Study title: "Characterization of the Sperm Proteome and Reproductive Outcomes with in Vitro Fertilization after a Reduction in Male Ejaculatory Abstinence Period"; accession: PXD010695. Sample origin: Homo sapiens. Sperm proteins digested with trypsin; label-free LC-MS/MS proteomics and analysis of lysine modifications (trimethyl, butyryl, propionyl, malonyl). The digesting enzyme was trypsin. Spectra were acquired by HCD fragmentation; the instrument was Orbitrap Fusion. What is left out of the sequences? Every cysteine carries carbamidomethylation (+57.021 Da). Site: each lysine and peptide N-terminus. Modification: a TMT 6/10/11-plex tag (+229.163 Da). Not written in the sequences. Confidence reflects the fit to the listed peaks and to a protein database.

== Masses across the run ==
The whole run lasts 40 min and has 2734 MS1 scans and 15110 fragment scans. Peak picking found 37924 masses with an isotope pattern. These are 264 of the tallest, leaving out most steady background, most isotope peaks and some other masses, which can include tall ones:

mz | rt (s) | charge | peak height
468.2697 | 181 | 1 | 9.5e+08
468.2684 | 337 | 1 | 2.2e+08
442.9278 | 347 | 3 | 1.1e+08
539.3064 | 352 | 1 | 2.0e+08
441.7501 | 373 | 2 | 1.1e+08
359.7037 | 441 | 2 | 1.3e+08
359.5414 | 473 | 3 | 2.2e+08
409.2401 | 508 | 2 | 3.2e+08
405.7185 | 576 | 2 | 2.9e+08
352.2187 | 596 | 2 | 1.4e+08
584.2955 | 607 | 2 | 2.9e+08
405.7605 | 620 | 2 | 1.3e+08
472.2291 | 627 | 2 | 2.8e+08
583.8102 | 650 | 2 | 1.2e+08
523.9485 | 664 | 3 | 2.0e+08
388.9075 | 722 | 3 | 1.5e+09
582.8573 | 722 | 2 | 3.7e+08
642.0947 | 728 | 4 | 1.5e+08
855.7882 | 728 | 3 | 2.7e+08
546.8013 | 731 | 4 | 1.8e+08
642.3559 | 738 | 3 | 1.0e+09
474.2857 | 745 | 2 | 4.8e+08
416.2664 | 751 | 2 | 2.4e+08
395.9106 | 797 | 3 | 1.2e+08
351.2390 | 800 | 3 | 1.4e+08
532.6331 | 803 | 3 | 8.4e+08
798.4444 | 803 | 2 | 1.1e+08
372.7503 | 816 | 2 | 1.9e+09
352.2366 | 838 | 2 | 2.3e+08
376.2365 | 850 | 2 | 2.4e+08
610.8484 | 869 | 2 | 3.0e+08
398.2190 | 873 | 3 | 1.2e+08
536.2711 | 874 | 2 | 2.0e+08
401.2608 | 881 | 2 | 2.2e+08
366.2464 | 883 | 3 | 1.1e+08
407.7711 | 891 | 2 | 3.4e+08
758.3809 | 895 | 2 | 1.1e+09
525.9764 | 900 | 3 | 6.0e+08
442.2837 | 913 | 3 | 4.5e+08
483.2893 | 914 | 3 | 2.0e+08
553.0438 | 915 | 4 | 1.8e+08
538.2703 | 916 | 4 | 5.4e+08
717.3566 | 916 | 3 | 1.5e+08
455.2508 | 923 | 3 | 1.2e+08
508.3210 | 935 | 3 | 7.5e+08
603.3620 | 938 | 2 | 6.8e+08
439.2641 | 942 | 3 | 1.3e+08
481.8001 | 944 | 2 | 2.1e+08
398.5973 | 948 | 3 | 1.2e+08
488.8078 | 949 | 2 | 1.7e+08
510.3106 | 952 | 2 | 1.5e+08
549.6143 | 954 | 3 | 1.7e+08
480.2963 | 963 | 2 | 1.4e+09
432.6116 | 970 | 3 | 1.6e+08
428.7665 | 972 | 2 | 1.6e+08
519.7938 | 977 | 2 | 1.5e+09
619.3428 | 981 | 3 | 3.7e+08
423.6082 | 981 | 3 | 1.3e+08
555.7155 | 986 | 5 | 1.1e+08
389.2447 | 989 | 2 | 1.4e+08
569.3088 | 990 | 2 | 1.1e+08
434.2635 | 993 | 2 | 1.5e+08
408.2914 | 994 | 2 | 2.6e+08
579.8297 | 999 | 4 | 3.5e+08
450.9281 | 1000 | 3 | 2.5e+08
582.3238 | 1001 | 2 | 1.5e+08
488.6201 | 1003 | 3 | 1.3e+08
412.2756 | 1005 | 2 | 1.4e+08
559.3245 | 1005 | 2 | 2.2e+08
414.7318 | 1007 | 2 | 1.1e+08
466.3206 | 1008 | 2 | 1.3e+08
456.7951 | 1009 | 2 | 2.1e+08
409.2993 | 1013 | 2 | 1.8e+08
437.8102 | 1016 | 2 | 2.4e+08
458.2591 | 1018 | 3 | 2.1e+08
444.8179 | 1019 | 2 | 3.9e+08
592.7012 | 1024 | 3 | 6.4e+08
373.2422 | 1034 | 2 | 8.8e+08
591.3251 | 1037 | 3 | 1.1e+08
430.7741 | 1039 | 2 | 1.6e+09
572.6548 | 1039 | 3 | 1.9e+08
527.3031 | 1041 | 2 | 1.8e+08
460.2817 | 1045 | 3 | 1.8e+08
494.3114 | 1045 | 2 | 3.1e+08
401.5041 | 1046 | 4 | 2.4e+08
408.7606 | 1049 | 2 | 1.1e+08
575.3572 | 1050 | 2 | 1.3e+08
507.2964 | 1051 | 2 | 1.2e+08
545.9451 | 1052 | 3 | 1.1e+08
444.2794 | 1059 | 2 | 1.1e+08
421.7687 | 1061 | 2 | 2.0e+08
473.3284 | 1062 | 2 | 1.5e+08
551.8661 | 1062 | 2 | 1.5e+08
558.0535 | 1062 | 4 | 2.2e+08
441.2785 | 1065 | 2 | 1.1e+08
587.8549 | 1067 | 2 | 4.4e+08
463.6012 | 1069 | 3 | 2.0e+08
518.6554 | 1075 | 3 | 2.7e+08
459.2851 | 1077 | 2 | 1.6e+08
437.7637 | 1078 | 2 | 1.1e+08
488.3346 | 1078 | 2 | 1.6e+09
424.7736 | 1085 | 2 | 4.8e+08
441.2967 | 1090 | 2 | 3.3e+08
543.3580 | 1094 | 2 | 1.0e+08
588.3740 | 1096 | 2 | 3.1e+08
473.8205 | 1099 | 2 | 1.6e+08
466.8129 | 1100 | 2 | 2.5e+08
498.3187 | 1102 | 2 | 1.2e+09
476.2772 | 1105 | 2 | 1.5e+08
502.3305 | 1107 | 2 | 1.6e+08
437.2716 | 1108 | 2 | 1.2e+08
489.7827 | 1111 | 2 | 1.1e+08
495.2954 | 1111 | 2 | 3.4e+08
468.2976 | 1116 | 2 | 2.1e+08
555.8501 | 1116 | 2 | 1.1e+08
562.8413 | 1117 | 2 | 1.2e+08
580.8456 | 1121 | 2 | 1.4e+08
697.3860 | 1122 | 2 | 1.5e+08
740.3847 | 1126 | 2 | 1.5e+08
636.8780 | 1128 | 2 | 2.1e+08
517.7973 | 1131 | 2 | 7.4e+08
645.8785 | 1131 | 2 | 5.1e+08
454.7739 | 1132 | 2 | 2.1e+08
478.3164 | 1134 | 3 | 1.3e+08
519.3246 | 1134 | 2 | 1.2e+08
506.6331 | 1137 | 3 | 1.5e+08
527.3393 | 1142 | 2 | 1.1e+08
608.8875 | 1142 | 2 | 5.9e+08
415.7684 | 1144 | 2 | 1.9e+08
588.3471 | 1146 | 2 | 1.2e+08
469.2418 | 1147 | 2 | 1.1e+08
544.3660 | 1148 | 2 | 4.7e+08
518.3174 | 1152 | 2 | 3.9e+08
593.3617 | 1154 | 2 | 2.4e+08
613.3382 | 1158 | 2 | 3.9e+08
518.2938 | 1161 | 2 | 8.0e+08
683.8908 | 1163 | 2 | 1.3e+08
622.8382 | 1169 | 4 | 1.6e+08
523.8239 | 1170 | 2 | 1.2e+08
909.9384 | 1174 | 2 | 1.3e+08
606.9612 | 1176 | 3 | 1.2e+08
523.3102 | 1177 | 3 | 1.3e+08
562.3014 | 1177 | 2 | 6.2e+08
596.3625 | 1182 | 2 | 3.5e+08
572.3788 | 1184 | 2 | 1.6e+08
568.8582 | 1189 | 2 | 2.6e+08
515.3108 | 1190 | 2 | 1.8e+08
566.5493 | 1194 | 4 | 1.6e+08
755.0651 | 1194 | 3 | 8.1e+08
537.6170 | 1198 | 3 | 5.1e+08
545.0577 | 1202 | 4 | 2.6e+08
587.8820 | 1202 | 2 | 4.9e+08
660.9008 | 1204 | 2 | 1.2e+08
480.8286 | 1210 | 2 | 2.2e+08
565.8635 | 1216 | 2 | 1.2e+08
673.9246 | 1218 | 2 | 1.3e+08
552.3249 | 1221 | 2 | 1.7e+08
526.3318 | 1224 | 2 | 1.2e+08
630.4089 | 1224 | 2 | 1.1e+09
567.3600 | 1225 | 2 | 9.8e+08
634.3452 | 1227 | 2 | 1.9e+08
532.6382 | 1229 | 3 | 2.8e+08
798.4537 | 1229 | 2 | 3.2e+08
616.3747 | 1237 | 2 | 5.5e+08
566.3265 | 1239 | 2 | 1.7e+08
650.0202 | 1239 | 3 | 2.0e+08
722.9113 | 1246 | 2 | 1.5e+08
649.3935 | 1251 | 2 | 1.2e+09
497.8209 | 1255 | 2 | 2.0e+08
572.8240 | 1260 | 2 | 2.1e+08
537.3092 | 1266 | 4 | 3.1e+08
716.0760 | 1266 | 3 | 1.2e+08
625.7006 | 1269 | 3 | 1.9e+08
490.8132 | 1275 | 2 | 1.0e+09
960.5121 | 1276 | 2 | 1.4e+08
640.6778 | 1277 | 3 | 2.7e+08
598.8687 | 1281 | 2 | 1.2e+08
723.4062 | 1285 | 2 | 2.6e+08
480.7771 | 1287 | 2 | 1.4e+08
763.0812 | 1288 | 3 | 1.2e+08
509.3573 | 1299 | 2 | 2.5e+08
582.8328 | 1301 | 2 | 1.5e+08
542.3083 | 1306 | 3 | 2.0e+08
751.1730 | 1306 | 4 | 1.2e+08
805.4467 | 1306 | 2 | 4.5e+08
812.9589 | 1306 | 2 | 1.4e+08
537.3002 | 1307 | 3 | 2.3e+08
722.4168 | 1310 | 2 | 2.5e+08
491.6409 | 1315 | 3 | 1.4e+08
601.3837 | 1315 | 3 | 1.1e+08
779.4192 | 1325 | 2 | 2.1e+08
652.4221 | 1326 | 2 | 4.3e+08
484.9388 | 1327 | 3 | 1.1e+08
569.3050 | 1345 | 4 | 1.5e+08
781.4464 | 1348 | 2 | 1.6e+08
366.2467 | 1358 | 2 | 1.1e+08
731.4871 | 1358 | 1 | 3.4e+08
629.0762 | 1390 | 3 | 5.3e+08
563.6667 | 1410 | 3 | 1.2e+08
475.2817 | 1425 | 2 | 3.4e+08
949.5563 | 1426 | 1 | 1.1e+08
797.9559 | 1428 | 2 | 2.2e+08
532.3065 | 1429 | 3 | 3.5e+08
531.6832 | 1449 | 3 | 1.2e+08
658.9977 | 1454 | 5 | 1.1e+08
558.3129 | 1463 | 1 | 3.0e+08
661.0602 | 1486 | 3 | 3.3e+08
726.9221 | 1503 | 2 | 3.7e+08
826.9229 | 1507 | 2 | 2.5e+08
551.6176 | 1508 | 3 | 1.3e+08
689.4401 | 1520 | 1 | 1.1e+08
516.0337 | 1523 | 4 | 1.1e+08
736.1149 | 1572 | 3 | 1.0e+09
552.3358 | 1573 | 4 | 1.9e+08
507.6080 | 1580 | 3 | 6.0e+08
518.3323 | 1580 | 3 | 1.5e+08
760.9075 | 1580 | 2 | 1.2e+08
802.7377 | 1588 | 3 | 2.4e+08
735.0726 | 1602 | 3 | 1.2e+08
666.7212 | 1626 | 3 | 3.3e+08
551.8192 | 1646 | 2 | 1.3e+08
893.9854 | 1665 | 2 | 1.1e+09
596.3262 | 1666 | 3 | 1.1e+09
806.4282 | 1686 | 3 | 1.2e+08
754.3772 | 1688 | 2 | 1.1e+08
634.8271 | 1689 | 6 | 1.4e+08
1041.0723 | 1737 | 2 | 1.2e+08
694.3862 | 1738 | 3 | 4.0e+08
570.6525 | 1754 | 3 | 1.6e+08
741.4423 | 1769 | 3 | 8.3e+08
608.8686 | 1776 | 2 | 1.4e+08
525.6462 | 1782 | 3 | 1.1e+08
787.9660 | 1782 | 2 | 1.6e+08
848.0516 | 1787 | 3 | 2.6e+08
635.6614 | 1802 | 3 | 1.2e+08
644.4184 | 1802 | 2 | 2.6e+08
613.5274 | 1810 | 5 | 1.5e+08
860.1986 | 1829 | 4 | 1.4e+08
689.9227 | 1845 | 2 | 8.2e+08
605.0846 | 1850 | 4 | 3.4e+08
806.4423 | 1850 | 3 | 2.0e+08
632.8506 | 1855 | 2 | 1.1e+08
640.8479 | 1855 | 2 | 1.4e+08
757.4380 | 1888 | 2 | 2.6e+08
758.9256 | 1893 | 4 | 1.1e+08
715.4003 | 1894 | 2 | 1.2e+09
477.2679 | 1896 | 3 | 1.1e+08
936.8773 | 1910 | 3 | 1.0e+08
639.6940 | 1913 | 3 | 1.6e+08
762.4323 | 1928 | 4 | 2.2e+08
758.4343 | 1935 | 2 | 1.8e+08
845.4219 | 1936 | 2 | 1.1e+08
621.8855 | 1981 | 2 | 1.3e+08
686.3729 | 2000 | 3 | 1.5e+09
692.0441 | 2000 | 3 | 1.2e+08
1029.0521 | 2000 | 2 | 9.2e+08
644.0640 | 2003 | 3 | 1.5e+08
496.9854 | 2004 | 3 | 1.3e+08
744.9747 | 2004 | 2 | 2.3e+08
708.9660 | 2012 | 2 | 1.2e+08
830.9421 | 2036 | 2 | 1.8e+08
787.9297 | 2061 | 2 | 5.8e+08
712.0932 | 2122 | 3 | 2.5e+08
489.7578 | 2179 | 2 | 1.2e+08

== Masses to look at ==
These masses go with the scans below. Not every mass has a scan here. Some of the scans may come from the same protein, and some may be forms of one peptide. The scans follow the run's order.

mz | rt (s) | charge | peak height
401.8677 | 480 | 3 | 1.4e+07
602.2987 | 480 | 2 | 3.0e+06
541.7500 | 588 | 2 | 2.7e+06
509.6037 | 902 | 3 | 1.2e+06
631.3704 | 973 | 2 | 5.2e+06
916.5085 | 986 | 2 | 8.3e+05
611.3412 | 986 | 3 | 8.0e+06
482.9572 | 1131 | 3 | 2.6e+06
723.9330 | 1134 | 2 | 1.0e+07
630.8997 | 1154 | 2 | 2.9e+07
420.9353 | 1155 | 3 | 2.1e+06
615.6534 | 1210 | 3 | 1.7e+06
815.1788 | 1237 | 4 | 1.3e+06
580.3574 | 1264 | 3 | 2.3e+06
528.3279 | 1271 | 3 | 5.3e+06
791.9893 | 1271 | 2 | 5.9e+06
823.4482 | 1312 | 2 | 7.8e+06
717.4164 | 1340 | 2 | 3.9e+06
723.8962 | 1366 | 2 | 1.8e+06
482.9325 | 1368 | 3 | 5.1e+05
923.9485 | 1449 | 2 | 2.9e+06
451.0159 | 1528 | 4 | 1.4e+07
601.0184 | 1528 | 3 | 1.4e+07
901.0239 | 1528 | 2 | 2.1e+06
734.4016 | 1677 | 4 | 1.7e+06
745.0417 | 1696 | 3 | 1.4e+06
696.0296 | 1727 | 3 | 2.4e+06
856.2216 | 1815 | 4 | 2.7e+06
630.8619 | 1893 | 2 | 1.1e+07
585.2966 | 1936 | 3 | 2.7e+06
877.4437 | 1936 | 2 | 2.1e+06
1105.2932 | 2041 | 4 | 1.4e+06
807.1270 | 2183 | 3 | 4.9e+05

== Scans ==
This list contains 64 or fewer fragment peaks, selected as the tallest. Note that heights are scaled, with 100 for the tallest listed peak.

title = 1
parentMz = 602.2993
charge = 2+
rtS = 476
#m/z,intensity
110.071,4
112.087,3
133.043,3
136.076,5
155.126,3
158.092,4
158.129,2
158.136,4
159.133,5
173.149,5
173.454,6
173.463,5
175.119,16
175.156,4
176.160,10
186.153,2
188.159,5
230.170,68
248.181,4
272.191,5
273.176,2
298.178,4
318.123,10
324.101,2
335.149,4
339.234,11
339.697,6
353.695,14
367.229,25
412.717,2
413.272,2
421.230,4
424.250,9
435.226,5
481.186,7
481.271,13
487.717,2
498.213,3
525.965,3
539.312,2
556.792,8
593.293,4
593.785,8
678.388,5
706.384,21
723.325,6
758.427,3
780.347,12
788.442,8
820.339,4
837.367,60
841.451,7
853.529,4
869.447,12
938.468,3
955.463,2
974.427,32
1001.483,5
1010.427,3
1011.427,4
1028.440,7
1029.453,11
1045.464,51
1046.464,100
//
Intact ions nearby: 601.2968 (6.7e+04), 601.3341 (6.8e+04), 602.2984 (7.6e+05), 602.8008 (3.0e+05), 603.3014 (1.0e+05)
Interpreted peaks: 175.119: y1; 335.149: y2; 498.213: y3; 723.325: y5; 780.347: y6; 837.367: y7; 367.229: b1; 424.250: b2; 481.271: b3; 706.384: b5; 353.695: b5++; 869.447: b6; 435.226: b6++; 158.092: y1-NH3; 318.123: y2-NH3; 481.186: y3-NH3; 820.339: y7-NH3; 339.234: a1; 678.388: a5; 841.451: a6; 593.293: p-H2O++; 593.785: p-NH3++; 110.071: H immonium; 112.087: R-NH3 immonium; 133.043: C(cam) immonium; 136.076: Y immonium; 230.170: tag ion
Top hit: HGGPQYCR
Probability: 0.99

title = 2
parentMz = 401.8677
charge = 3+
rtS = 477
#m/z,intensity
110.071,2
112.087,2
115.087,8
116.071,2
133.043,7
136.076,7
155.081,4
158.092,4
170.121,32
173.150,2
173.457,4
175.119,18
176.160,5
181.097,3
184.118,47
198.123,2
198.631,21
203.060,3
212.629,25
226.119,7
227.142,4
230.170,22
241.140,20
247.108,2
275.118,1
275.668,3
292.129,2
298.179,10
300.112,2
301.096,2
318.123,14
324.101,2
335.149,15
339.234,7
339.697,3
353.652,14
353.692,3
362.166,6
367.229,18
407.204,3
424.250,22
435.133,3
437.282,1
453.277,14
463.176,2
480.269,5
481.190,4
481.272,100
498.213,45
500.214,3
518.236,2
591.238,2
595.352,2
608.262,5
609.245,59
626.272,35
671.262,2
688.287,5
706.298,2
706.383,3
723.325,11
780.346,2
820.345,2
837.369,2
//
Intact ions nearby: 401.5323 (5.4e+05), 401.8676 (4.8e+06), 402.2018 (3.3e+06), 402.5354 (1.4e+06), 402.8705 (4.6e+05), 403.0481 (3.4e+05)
Same neutral mass as scan 1, in a different charge state and at about the same time. The peaks in common include that scan's b5, b5++, y1, y2, y3, y5, y6 and y7.
Interpreted peaks: 175.119: y1; 335.149: y2; 498.213: y3; 626.272: y4; 723.325: y5; 362.166: y5++; 780.346: y6; 837.369: y7; 367.229: b1; 184.118: b1++; 424.250: b2; 212.629: b2++; 481.272: b3; 241.140: b3++; 706.383: b5; 353.692: b5++; 158.092: y1-NH3; 318.123: y2-NH3; 481.190: y3-NH3; 608.262: y4-H2O; 609.245: y4-NH3; 706.298: y5-NH3; 353.652: y5-NH3++; 820.345: y7-NH3; 339.234: a1; 453.277: a3; 155.081: int GP; 198.123: int PQ-CO; 226.119: int PQ; 292.129: int QY; 324.101: int YC; 110.071: H immonium; 112.087: R-NH3 immonium; 133.043: C(cam) immonium; 136.076: Y immonium; 230.170: tag ion
Top hit: HGGPQYCR
Probability: 0.99

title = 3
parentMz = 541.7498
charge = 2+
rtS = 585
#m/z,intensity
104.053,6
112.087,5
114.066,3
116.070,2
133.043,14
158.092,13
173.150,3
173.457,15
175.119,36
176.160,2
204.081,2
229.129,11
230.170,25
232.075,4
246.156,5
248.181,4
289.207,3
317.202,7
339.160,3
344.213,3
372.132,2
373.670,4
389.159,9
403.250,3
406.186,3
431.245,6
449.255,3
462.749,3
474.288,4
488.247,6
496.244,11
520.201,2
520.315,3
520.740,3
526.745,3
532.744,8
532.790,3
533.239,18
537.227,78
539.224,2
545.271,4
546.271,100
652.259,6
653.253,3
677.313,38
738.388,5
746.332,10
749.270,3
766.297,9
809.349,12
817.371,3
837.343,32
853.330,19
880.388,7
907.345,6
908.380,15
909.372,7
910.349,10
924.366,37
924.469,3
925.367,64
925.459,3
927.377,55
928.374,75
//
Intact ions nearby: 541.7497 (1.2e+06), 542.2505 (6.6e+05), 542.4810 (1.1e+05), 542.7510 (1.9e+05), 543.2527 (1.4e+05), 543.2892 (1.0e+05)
Interpreted peaks: 175.119: y1; 246.156: y2; 406.186: y3; 537.227: y4; 652.259: y5; 766.297: y6; 317.202: b1; 431.245: b2; 546.271: b3; 677.313: b4; 837.343: b5; 908.380: b6; 158.092: y1-NH3; 229.129: y2-NH3; 389.159: y3-NH3; 520.201: y4-NH3; 749.270: y6-NH3; 289.207: a1; 403.250: a2; 809.349: a5; 880.388: a6; 532.744: p-H2O++; 533.239: p-NH3++; 204.081: int CA-CO; 232.075: int CA; 104.053: M immonium; 112.087: R-NH3 immonium; 133.043: C(cam) immonium; 230.170: tag ion
Top hit: SNDMCAR
Probability: 0.99

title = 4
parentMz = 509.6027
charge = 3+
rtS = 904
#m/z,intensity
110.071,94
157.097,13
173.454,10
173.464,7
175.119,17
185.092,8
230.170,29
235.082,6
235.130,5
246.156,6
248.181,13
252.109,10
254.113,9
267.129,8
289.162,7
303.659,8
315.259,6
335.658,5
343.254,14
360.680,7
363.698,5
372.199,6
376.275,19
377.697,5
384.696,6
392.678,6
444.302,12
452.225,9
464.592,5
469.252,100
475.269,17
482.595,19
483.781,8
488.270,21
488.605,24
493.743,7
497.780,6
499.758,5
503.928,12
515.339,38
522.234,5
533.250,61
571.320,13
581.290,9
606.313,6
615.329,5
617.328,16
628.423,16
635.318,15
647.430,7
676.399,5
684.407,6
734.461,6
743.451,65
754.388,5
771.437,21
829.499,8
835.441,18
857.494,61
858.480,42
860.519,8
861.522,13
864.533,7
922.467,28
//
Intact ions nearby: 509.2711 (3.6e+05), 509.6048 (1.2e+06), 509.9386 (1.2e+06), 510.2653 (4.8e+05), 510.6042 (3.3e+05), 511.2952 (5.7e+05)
Interpreted peaks: 175.119: y1; 289.162: y2; 533.250: y4; 267.129: y4++; 335.658: y5++; 392.678: y6++; 343.254: b1; 444.302: b2; 515.339: b3; 628.423: b4; 743.451: b5; 857.494: b6; 497.780: b7++; 372.199: y3-CH4SO; 469.252: y4-CH4SO; 235.130: y4-CH4SO++; 606.313: y5-CH4SO; 303.659: y5-CH4SO++; 360.680: y6-CH4SO++; 315.259: a1; 829.499: a6; 488.270: p-CH4SO+++; 503.928: p-NH3+++; 252.109: int NH; 110.071: H immonium; 230.170: tag ion; 488.605: p-CH4SO+++ isotope
Top hit: LTAIDNHPM[Oxidation]NR
Probability: 0.99

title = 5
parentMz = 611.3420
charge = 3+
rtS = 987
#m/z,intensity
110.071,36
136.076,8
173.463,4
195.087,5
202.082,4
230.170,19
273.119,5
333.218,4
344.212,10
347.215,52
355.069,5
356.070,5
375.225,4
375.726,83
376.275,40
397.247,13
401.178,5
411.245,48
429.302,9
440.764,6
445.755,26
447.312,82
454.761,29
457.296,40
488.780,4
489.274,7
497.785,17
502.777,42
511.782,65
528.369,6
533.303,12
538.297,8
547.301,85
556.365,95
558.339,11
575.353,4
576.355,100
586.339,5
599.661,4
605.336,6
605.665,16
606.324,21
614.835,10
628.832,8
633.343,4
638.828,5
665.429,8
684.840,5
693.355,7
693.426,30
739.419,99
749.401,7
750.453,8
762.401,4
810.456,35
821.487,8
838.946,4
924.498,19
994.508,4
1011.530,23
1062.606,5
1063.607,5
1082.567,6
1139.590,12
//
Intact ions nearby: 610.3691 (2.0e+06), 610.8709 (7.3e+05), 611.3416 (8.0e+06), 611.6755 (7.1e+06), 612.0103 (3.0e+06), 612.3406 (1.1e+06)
Interpreted peaks: 376.275: y1; 447.312: y2; 576.355: y3; 739.419: y4; 810.456: y5; 924.498: y6; 1011.530: y7; 1082.567: y8; 1139.590: y9; 638.828: y10++; 344.212: b1; 457.296: b2; 556.365: b3; 693.426: b4; 347.215: b4++; 375.726: b5++; 821.487: b6; 411.245: b6++; 454.761: b7++; 511.782: b8++; 547.301: b9++; 628.832: b10++; 693.355: b11++; 558.339: y3-H2O; 994.508: y7-NH3; 445.755: b7-H2O++; 502.777: b8-H2O++; 538.297: b9-H2O++; 684.840: b11-NH3++; 429.302: a2; 528.369: a3; 665.429: a4; 605.336: p-H2O+++; 605.665: p-NH3+++; 195.087: int HG; 202.082: int SN; 273.119: int ASN; 110.071: H immonium; 136.076: Y immonium; 230.170: tag ion
Top hit: NIVHGASNAYEAK
Probability: 0.99

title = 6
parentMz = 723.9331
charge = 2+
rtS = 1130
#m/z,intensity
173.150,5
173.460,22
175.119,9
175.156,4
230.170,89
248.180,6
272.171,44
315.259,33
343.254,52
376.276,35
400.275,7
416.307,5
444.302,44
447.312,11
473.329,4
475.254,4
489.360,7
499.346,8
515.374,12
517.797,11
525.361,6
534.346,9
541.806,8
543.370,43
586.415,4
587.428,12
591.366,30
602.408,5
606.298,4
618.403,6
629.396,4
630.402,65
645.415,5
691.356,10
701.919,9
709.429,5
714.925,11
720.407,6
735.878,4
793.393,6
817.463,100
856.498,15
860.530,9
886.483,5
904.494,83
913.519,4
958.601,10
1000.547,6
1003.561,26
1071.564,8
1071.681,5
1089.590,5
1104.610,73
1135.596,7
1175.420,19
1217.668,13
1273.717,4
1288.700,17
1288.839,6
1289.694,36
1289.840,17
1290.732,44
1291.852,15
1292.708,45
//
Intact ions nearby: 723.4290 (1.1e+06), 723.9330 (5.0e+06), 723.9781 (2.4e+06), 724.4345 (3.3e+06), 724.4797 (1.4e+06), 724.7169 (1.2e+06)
Interpreted peaks: 376.276: y1; 447.312: y2; 534.346: y3; 591.366: y4; 720.407: y5; 817.463: y6; 904.494: y7; 1003.561: y8; 1104.610: y9; 343.254: b1; 444.302: b2; 543.370: b3; 630.402: b4; 856.498: b6; 913.519: b7; 1000.547: b8; 886.483: y7-H2O; 525.361: b3-H2O; 315.259: a1; 416.307: a2; 515.374: a3; 602.408: a4; 714.925: p-H2O++; 230.170: tag ion
Top hit: ITVSPEGSAK
Probability: 0.99

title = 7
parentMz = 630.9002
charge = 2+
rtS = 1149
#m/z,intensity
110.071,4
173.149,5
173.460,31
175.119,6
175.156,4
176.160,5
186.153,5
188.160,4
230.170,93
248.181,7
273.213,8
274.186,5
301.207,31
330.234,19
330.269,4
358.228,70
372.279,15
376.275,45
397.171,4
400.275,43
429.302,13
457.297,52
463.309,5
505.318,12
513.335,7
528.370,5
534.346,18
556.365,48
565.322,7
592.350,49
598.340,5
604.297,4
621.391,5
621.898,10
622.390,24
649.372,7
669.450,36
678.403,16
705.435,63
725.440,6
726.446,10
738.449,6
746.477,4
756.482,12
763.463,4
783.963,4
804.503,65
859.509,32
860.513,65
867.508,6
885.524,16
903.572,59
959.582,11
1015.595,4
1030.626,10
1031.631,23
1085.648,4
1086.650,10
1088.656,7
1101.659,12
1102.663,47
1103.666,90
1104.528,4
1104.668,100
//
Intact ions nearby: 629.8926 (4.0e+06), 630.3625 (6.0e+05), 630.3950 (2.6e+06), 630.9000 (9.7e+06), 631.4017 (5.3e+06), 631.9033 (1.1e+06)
Interpreted peaks: 376.275: y1; 505.318: y2; 592.350: y3; 705.435: y4; 804.503: y5; 903.572: y6; 358.228: b1; 457.297: b2; 556.365: b3; 669.450: b4; 756.482: b5; 885.524: b6; 867.508: b6-H2O; 330.234: a1; 429.302: a2; 528.370: a3; 621.898: p-H2O++; 622.390: p-NH3++; 230.170: tag ion
Top hit: QVVLSEK
Probability: 0.99

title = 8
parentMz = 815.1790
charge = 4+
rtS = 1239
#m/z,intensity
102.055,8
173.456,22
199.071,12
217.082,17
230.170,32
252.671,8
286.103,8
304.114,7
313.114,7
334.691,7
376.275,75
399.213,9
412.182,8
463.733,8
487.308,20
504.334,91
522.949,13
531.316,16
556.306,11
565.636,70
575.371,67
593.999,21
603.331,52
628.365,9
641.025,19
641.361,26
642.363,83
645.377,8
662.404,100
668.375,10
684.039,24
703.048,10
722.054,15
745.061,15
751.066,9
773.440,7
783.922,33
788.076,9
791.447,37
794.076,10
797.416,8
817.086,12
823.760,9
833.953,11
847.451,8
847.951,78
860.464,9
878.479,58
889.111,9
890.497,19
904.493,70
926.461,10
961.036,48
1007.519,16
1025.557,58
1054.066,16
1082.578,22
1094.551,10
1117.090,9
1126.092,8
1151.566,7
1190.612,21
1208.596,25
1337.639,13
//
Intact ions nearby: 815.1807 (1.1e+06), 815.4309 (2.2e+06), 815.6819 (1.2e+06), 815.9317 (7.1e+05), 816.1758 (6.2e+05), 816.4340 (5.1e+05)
Interpreted peaks: 376.275: y1; 504.334: y2; 252.671: y2++; 575.371: y3; 662.404: y4; 791.447: y5; 878.479: y6; 1007.519: y7; 1094.551: y8; 1151.566: y9; 1208.596: y10; 1337.639: y11; 531.316: b3; 668.375: b4; 334.691: b4++; 797.416: b5; 399.213: b5++; 926.461: b6; 463.733: b6++; 642.363: b7++; 783.922: b10++; 522.949: b10+++; 847.951: b11++; 565.636: b11+++; 904.493: b12++; 603.331: b12+++; 961.036: b13++; 641.025: b13+++; 1025.557: b14++; 684.039: b14+++; 1054.066: b15++; 703.048: b15+++; 1082.578: b16++; 722.054: b16+++; 1126.092: b17++; 751.066: b17+++; 1190.612: b18++; 794.076: b18+++; 487.308: y2-NH3; 645.377: y4-NH3; 773.440: y5-H2O; 860.464: y6-H2O; 1117.090: b17-H2O++; 199.071: int SE-H2O; 217.082: int SE; 286.103: int SES-H2O; 304.114: int SES; 412.182: int PGEQ; 102.055: E immonium; 230.170: tag ion; 641.361: b13+++ isotope
Top hit: GMLHEEKPGEQILEGGSESESAQK
Probability: 0.99

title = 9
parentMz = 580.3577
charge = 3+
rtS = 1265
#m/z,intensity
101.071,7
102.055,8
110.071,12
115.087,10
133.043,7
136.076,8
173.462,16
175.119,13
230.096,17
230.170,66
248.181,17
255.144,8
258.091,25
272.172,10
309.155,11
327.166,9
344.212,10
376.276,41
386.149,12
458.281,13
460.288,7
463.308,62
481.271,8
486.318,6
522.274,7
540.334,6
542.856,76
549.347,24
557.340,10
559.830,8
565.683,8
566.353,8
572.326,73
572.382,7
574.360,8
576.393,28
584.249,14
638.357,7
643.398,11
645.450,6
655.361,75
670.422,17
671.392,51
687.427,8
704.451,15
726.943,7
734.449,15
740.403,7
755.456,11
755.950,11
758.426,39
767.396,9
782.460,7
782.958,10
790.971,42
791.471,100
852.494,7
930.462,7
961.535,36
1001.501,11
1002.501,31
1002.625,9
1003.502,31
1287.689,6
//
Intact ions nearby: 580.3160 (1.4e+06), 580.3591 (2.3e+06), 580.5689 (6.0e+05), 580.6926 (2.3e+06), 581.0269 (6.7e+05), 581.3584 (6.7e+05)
Interpreted peaks: 175.119: y1; 272.172: y2; 486.318: y6++; 542.856: y7++; 726.943: y11++; 344.212: b2; 540.334: b4; 655.361: b5; 670.422: b9++; 734.449: b10++; 255.144: y2-NH3; 101.071: Q immonium; 230.170: tag ion
Top hit: GGPVDLTLKQPR
Probability: 0.99

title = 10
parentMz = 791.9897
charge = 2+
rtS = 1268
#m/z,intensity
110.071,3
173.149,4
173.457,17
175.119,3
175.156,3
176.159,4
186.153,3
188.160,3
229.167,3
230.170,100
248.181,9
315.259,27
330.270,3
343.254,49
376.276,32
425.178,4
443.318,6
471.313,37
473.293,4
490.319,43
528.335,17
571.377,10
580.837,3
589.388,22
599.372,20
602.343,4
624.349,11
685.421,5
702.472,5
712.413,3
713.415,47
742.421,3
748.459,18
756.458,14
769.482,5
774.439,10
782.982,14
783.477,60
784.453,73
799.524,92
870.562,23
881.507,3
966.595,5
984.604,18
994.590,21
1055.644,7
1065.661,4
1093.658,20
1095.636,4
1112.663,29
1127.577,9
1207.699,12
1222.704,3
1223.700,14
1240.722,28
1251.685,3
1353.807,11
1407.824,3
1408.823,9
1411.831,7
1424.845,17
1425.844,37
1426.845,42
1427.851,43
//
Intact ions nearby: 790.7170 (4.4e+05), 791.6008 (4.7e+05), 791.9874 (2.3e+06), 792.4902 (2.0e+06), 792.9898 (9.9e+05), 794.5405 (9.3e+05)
Interpreted peaks: 376.276: y1; 490.319: y2; 589.388: y3; 702.472: y4; 799.524: y5; 870.562: y6; 984.604: y7; 1055.644: y8; 1112.663: y9; 1240.722: y10; 343.254: b1; 471.313: b2; 528.335: b3; 599.372: b4; 713.415: b5; 784.453: b6; 881.507: b7; 994.590: b8; 1093.658: b9; 1207.699: b10; 473.293: y2-NH3; 571.377: y3-H2O; 1095.636: y9-NH3; 1223.700: y10-NH3; 315.259: a1; 443.318: a2; 685.421: a5; 756.458: a6; 966.595: a8; 1065.661: a9; 782.982: p-H2O++; 783.477: p-NH3++; 230.170: tag ion
Top hit: IQGANAPLVNK
Probability: 0.99

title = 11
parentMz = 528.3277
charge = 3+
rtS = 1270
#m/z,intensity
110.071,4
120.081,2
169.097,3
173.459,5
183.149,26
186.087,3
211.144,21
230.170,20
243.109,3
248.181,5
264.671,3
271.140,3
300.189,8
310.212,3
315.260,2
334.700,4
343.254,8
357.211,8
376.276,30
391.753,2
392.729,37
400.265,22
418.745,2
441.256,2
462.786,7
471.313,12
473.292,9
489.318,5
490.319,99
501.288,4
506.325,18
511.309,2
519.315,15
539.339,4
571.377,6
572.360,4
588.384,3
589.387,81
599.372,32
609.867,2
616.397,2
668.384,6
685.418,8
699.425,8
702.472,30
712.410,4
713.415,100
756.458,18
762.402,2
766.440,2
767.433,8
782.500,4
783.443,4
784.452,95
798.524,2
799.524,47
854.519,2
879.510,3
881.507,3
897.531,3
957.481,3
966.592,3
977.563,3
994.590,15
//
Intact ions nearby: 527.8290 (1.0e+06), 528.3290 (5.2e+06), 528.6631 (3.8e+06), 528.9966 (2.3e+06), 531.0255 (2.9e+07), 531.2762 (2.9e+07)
Same neutral mass as scan 10, at another charge and at about the same time. The peaks in common include scan 10's b6, b7, b8, y1, y2, y3, y4 and y5.
Interpreted peaks: 376.276: y1; 490.319: y2; 589.387: y3; 702.472: y4; 799.524: y5; 400.265: y5++; 343.254: b1; 471.313: b2; 599.372: b4; 713.415: b5; 784.452: b6; 881.507: b7; 994.590: b8; 473.292: y2-NH3; 571.377: y3-H2O; 572.360: y3-NH3; 782.500: y5-NH3; 391.753: y5-NH3++; 511.309: b3-NH3; 766.440: b6-H2O; 767.433: b6-NH3; 977.563: b8-NH3; 315.260: a1; 685.418: a5; 756.458: a6; 966.592: a8; 169.097: int AP; 183.149: int PL-CO; 186.087: int QG; 211.144: int PL; 243.109: int GAN; 310.212: int PLV; 230.170: tag ion
Top hit: IQGANAPLVNK
Probability: 0.99

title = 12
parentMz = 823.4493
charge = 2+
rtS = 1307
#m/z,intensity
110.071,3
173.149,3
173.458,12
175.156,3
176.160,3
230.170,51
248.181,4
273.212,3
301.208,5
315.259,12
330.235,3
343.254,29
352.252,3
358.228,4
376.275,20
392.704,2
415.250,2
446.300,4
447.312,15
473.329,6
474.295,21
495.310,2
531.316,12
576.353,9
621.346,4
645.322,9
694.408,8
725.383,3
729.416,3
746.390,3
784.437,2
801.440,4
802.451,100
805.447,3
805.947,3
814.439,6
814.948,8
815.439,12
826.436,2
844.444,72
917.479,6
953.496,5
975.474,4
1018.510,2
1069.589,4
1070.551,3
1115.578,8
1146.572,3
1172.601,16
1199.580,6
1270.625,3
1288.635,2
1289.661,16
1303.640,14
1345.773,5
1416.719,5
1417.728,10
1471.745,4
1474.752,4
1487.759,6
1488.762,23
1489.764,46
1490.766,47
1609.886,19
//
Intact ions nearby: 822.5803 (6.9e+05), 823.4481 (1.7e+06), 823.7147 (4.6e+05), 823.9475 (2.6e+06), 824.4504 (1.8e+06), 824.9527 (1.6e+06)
Interpreted peaks: 376.275: y1; 447.312: y2; 576.353: y3; 802.451: y5; 917.479: y6; 1115.578: y8; 1172.601: y9; 1303.640: y10; 343.254: b1; 474.295: b2; 531.316: b3; 729.416: b5; 844.444: b6; 1199.580: b9; 1270.625: b10; 784.437: y5-H2O; 826.436: b6-H2O; 315.259: a1; 446.300: a2; 814.439: p-H2O++; 230.170: tag ion; 814.948: p-H2O++ isotope
Top hit: LMGPTDPEEAK
Probability: 0.99

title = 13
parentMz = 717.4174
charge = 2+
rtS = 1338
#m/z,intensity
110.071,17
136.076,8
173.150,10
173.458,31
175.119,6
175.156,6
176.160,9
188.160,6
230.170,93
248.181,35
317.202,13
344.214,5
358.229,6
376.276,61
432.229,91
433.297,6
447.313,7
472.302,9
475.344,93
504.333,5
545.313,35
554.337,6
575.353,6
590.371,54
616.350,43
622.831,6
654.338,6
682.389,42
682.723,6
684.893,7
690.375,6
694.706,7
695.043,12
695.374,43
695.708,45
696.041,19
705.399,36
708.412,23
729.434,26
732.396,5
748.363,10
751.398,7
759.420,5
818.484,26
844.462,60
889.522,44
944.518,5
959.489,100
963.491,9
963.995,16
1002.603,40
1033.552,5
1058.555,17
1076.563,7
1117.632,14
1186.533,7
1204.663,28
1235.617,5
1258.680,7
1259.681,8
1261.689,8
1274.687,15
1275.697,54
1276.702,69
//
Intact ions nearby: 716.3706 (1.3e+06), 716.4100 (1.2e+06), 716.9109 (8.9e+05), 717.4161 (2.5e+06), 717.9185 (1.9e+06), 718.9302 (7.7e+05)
Interpreted peaks: 376.276: y1; 475.344: y2; 590.371: y3; 705.399: y4; 818.484: y5; 889.522: y6; 1002.603: y7; 1117.632: y8; 317.202: b1; 432.229: b2; 545.313: b3; 616.350: b4; 729.434: b5; 844.462: b6; 959.489: b7; 1058.555: b8; 708.412: p-H2O++; 230.170: tag ion
Top hit: SDIAIDDVK
Probability: 0.99

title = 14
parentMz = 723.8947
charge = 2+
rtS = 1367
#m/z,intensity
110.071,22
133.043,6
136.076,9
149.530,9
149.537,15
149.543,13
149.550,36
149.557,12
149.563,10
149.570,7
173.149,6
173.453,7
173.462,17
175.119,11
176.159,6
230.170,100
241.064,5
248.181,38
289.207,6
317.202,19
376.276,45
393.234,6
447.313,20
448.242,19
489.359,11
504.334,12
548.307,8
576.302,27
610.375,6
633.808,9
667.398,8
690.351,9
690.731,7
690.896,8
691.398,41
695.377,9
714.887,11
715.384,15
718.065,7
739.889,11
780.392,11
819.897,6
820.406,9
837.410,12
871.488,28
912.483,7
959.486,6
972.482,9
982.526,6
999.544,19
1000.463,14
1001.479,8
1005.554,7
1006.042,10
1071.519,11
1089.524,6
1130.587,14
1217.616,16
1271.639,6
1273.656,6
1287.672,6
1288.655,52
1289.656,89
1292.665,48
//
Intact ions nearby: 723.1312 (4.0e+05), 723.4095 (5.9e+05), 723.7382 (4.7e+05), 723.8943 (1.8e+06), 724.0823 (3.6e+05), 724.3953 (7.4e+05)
Interpreted peaks: 376.276: y1; 447.313: y2; 610.375: y3; 667.398: y4; 871.488: y6; 999.544: y7; 1130.587: y8; 317.202: b1; 448.242: b2; 576.302: b3; 780.392: b5; 837.410: b6; 1071.519: b8; 982.526: y7-NH3; 289.207: a1; 548.307: a3; 714.887: p-H2O++; 715.384: p-NH3++; 136.076: Y immonium; 230.170: tag ion
Top hit: SMQFGGYAK
Probability: 0.99

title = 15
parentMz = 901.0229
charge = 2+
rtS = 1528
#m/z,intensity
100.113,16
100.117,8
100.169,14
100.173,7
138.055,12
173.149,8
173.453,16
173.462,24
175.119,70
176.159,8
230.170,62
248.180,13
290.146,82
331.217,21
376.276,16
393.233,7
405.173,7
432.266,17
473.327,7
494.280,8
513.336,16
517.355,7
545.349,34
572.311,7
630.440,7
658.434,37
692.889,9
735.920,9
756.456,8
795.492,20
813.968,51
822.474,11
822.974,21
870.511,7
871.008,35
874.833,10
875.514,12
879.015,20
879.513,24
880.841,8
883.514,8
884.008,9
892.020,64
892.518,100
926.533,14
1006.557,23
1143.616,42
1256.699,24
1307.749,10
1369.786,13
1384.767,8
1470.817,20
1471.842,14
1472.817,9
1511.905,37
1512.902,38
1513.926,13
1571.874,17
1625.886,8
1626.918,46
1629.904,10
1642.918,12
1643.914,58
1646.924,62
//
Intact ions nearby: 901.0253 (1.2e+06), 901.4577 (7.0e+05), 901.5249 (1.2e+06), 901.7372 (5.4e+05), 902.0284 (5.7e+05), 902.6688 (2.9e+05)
Interpreted peaks: 175.119: y1; 290.146: y2; 405.173: y3; 875.514: y5; 1006.557: y6; 1143.616: y7; 572.311: y7++; 1256.699: y8; 1369.786: y9; 735.920: y10++; 331.217: b1; 432.266: b2; 545.349: b3; 658.434: b4; 795.492: b5; 926.533: b6; 1511.905: b9; 756.456: b9++; 1626.918: b10; 813.968: b10++; 517.355: a3; 630.440: a4; 892.020: p-H2O++; 892.518: p-NH3++; 230.170: tag ion; 1512.902: b9 isotope
Top hit: TTLLHMLKDDR
Probability: 0.99

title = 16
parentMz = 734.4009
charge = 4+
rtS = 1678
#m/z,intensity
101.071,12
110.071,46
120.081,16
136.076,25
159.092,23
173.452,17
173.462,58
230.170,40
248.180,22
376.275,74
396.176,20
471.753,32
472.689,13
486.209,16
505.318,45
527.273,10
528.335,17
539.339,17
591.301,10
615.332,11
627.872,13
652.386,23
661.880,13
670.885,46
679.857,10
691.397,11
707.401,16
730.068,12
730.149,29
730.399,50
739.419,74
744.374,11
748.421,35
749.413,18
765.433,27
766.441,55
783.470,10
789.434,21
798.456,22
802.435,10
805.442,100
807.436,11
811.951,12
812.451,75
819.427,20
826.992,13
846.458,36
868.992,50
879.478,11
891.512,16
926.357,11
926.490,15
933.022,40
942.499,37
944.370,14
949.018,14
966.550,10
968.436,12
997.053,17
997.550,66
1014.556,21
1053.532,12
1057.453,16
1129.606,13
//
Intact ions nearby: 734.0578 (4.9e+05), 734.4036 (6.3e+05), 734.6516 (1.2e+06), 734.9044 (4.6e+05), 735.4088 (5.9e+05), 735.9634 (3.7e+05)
Interpreted peaks: 376.275: y1; 505.318: y2; 691.397: y3; 748.421: y4; 805.442: y5; 942.499: y6; 471.753: y6++; 670.885: b7++; 812.451: b9++; 868.992: b10++; 933.022: b11++; 997.053: b12++; 1053.532: y7-NH3; 527.273: y7-NH3++; 591.301: y8-NH3++; 661.880: b7-H2O++; 730.149: p-NH3++++; 101.071: Q immonium; 110.071: H immonium; 120.081: F immonium; 136.076: Y immonium; 159.092: W immonium; 230.170: tag ion; 730.399: p-NH3++++ isotope
Top hit: YLKENFSPWIQQHGGWEK
Probability: 0.99

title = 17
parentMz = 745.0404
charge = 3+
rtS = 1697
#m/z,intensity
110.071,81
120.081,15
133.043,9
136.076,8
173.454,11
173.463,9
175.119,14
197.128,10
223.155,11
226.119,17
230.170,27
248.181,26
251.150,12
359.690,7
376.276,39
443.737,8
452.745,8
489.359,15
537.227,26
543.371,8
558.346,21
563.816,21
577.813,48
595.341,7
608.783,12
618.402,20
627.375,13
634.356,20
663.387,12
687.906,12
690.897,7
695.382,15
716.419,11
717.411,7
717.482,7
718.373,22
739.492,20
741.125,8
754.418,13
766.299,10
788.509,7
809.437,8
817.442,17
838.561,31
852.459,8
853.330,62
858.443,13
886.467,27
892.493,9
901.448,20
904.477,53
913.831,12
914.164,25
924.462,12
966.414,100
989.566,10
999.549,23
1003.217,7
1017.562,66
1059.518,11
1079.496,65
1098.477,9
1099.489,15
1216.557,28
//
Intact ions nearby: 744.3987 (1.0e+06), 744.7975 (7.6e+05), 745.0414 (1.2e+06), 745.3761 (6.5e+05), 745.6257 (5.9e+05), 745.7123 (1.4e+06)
Against scan 3, the neutral mass is about 1150.61 Da heavier. Recurring here: scan 3's y1, y4 and y6.
Interpreted peaks: 175.119: y1; 537.227: y4; 766.299: y6; 853.330: y7; 966.414: y8; 1079.496: y9; 1216.557: y10; 608.783: y10++; 558.346: b3; 718.373: b4; 817.442: b5; 904.477: b6; 1017.562: b7; 577.813: b8++; 634.356: b9++; 690.897: b10++; 886.467: b6-H2O; 999.549: b7-H2O; 989.566: a7; 223.155: int LH-CO; 251.150: int LH; 110.071: H immonium; 133.043: C(cam) immonium; 230.170: tag ion
Top hit: SLQCVSLHLLSNDMCAR
Probability: 0.99

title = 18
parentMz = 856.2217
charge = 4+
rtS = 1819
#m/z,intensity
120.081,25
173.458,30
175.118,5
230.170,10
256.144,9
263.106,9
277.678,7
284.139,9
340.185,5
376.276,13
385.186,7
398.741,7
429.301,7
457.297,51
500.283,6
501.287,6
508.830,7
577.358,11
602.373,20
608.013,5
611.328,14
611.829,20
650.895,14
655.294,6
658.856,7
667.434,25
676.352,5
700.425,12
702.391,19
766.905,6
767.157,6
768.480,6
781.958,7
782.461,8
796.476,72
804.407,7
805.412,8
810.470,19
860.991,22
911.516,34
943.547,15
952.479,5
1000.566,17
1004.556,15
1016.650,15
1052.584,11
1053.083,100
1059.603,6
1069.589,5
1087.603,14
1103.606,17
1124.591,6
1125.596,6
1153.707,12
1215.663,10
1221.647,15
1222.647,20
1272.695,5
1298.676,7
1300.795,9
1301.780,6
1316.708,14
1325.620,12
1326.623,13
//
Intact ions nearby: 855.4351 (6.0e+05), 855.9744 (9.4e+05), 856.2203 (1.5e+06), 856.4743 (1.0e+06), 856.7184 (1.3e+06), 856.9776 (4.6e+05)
Interpreted peaks: 376.276: y1; 602.373: y3; 1016.650: y5; 508.830: y5++; 1153.707: y6; 577.358: y6++; 650.895: y7++; 700.425: y8++; 781.958: y9++; 810.470: y10++; 860.991: y11++; 911.516: y12++; 608.013: y12+++; 1004.556: y13++; 1053.083: y14++; 702.391: y14+++; 1103.606: y15++; 457.297: b3; 667.434: b5; 796.476: b6; 943.547: b7; 1000.566: b8; 1087.603: b9; 1215.663: b10; 1316.708: b11; 1069.589: b9-H2O; 429.301: a3; 768.480: a6; 1059.603: a9; 256.144: int PW-CO; 284.139: int PW; 340.185: int PLE; 385.186: int TPW; 120.081: F immonium; 230.170: tag ion; 782.461: y9++ isotope
Top hit: GGIPLEFGSQTPWTTGYVFHGKPEK via the M+1 peak
Probability: 0.99

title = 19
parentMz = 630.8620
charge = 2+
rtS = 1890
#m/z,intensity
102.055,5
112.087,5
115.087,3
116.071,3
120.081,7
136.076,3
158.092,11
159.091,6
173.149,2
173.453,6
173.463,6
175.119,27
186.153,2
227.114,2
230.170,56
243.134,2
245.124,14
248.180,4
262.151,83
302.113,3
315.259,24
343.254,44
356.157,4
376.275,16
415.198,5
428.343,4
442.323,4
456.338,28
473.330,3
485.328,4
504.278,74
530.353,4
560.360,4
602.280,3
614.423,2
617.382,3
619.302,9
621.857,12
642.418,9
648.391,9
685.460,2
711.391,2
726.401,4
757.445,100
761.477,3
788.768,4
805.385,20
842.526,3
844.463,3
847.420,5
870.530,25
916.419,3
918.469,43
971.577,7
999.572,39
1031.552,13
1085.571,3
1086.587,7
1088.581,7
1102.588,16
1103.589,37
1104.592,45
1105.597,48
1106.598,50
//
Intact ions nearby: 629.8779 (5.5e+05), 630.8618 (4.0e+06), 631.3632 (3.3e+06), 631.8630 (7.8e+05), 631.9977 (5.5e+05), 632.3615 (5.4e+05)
Interpreted peaks: 175.119: y1; 262.151: y2; 504.278: y4; 619.302: y5; 805.385: y6; 918.469: y7; 343.254: b1; 456.338: b2; 642.418: b3; 757.445: b4; 870.530: b5; 999.572: b6; 158.092: y1-NH3; 245.124: y2-NH3; 602.280: y5-NH3; 315.259: a1; 428.343: a2; 614.423: a3; 971.577: a6; 621.857: p-H2O++; 243.134: int LE; 302.113: int WD; 415.198: int IWD; 102.055: E immonium; 112.087: R-NH3 immonium; 159.091: W immonium; 230.170: tag ion
Top hit: IIWDLESR
Probability: 0.99

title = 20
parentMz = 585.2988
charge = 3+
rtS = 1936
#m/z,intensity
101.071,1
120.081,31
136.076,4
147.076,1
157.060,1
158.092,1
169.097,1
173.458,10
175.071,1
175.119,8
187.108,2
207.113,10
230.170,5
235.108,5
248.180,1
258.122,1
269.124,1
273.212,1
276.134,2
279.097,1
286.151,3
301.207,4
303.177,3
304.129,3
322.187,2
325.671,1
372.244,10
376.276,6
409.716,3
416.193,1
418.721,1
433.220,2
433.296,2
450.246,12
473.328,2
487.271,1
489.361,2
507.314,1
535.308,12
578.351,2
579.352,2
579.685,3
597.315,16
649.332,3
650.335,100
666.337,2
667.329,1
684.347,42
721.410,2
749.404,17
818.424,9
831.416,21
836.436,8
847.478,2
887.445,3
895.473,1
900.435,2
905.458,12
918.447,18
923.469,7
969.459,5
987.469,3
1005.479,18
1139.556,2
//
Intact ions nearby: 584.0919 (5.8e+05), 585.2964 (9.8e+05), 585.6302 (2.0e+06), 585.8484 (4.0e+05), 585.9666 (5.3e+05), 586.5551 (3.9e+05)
Interpreted peaks: 175.119: y1; 303.177: y2; 450.246: y3; 597.315: y4; 684.347: y5; 831.416: y6; 918.447: y7; 1005.479: y8; 301.207: b1; 372.244: b2; 535.308: b3; 650.335: b4; 749.404: b5; 836.436: b6; 923.469: b7; 158.092: y1-NH3; 286.151: y2-NH3; 433.220: y3-NH3; 666.337: y5-H2O; 900.435: y7-H2O; 987.469: y8-H2O; 818.424: b6-H2O; 905.458: b7-H2O; 1139.556: b9-H2O; 273.212: a1; 507.314: a3; 721.410: a5; 895.473: a7; 147.076: int SS-CO; 157.060: int SS-H2O; 169.097: int VS-H2O; 175.071: int SS; 187.108: int VS; 207.113: int AY-CO; 235.108: int AY; 276.134: int FQ; 279.097: int YD; 101.071: Q immonium; 120.081: F immonium; 136.076: Y immonium; 230.170: tag ion
Top hit: AAYDVSSFSFFQR
Probability: 0.99

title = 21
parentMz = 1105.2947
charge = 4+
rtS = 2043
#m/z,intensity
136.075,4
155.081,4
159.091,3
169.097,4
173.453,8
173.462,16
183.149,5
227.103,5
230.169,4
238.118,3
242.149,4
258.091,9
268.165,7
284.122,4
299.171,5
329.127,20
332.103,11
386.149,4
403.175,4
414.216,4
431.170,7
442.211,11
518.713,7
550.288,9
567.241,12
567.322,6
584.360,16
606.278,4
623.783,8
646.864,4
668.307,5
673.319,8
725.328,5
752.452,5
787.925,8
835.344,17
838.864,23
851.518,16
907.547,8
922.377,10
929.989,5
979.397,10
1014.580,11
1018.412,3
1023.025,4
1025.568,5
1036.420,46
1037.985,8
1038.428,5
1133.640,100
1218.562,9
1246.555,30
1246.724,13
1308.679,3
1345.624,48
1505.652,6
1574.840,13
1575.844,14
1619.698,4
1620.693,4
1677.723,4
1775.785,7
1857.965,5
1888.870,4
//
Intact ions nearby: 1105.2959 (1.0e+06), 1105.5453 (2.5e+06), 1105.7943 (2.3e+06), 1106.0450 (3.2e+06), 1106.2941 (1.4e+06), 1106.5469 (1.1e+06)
Interpreted peaks: 550.288: y5; 907.547: y6; 1133.640: y8; 567.322: y8++; 1246.724: y9; 1574.840: y12; 787.925: y12++; 1857.965: y15; 606.278: b3; 835.344: b6; 922.377: b7; 979.397: b8; 1036.420: b9; 1246.555: b11; 1345.624: b12; 1505.652: b13; 1619.698: b14; 1775.785: b16; 1888.870: b17; 1018.412: b9-H2O; 1218.562: a11; 155.081: int GP; 169.097: int PA; 227.103: int PE; 242.149: int LQ; 258.091: int PC; 268.165: int GPL; 284.122: int GPE; 299.171: int LQG; 329.127: int PCA; 332.103: int CNG; 431.170: int VCNG; 442.211: int PCAL; 584.360: int PEK; 668.307: int PEPCAL; 752.452: int PEKPA; 851.518: int PEKPAV; 136.075: Y immonium; 159.091: W immonium; 230.169: tag ion; 1575.844: y12 isotope; 1620.693: b14 isotope
Top hit: DTCGGDSGGPLVCNGVLQGITSWGPEPCALPEKPAVYT
Probability: 0.90

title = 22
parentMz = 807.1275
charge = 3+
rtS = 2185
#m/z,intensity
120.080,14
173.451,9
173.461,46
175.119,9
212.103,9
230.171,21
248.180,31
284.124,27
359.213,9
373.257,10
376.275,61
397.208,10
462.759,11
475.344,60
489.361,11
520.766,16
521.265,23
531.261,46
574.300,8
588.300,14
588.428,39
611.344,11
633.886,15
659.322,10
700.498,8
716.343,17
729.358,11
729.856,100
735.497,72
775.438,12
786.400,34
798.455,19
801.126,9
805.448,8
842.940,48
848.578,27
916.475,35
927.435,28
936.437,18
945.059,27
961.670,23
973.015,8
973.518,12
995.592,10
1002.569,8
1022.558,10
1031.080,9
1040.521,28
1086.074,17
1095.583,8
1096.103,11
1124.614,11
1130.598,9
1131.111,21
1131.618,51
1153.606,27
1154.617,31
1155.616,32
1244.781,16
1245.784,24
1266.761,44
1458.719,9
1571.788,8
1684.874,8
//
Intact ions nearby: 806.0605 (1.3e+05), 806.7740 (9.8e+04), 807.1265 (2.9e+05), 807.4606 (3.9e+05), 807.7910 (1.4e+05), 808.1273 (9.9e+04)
Interpreted peaks: 376.275: y1; 475.344: y2; 588.428: y3; 735.497: y4; 848.578: y5; 961.670: y6; 1266.761: y9; 633.886: y9++; 945.059: y15++; 1002.569: y16++; 1031.080: y17++; 359.213: b1; 531.261: b3; 659.322: b4; 716.343: b5; 927.435: b7; 1040.521: b8; 1153.606: b9; 1458.719: b12; 1571.788: b13; 1684.874: b14; 1022.558: y17-NH3++; 801.126: p-H2O+++; 212.103: int PN; 120.080: F immonium; 230.171: tag ion; 1154.617: b9 isotope; 1155.616: b9 2nd isotope
Top hit: EGDQGPNIIPADIIFIVK plus a sodium ion in place of a proton (+21.982 Da), site not determined
Probability: 0.90

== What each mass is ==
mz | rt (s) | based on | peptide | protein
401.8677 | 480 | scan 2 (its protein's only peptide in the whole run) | HGGPQYCR | PTGES (rests on one peptide)
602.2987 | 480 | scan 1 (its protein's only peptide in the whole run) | HGGPQYCR | PTGES (rests on one peptide)
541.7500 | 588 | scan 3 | SNDMCAR | KLK2
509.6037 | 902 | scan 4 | LTAIDNHPM[Oxidation]NR | BCL2L14
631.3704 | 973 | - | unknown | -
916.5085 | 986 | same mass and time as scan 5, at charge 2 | NIVHGASNAYEAK | NME8
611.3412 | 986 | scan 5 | NIVHGASNAYEAK | NME8
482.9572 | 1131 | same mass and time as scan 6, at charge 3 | ITVSPEGSAK | CFAP70
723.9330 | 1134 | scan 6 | ITVSPEGSAK | CFAP70
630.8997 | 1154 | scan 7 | QVVLSEK | NME8
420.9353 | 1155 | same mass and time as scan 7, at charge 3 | QVVLSEK | NME8
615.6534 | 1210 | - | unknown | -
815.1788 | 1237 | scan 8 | GMLHEEKPGEQILEGGSESESAQK | MIA3
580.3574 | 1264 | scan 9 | GGPVDLTLKQPR | CHUK
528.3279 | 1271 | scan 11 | IQGANAPLVNK | NME8
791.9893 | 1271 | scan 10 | IQGANAPLVNK | NME8
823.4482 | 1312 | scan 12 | LMGPTDPEEAK | NME8
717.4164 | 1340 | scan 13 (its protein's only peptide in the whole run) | SDIAIDDVK | MAMDC2 (rests on one peptide)
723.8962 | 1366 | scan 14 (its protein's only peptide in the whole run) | SMQFGGYAK | HEBP1 (rests on one peptide)
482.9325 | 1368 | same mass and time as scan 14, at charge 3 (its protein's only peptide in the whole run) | SMQFGGYAK | HEBP1 (rests on one peptide)
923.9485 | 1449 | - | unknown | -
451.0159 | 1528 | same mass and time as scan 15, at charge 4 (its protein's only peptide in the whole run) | TTLLHMLKDDR | SAR1A (or a close relative) (rests on one peptide)
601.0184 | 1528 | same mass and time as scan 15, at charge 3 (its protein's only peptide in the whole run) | TTLLHMLKDDR | SAR1A (or a close relative) (rests on one peptide)
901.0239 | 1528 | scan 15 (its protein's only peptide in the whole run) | TTLLHMLKDDR | SAR1A (or a close relative) (rests on one peptide)
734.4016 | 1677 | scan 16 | YLKENFSPWIQQHGGWEK | BCL2L14
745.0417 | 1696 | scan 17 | SLQCVSLHLLSNDMCAR | KLK2
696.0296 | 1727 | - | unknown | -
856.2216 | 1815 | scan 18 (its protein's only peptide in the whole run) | GGIPLEFGSQTPWTTGYVFHGKPEK via the M+1 peak | DNAJB13 (rests on one peptide)
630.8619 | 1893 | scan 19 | IIWDLESR | CFAP70
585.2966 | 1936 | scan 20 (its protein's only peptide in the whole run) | AAYDVSSFSFFQR | YKT6 (rests on one peptide)
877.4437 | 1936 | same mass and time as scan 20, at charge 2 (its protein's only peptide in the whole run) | AAYDVSSFSFFQR | YKT6 (rests on one peptide)
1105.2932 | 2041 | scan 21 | DTCGGDSGGPLVCNGVLQGITSWGPEPCALPEKPAVYT | KLK2
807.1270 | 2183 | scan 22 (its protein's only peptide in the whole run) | EGDQGPNIIPADIIFIVK + a sodium ion in place of a proton (+21.982 Da) (site open) | DNAJB13 (rests on one peptide)

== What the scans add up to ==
- Scans 3, 17 and 21: 3 peptides of Kallikrein-2 (KLK2, P20151). These scans cover residues 170-186 and 207-244 of its 261 residues.
- Scans 4 and 16: 2 peptides of Apoptosis facilitator Bcl-2-like protein 14 (BCL2L14, Q9BZR8). These scans cover residues 282-292 and 300-317 of its 327 residues.
- Scans 5, 7, 10, 11 and 12: 4 peptides of Thioredoxin domain-containing protein 3 (NME8, Q8N427). These scans cover residues 98-108, 350-356, 535-545 and 563-575 of its 588 residues.
- Scans 6 and 19: 2 peptides of Cilia- and flagella-associated protein 70 (CFAP70, Q5T0N1). These scans cover residues 48-57 and 279-286 of its 1121 residues.
- Scans 18 and 22: 2 peptides of DnaJ homolog subfamily B member 13 (DNAJB13, P59910). These scans cover residues 74-98 and 199-216 of its 316 residues.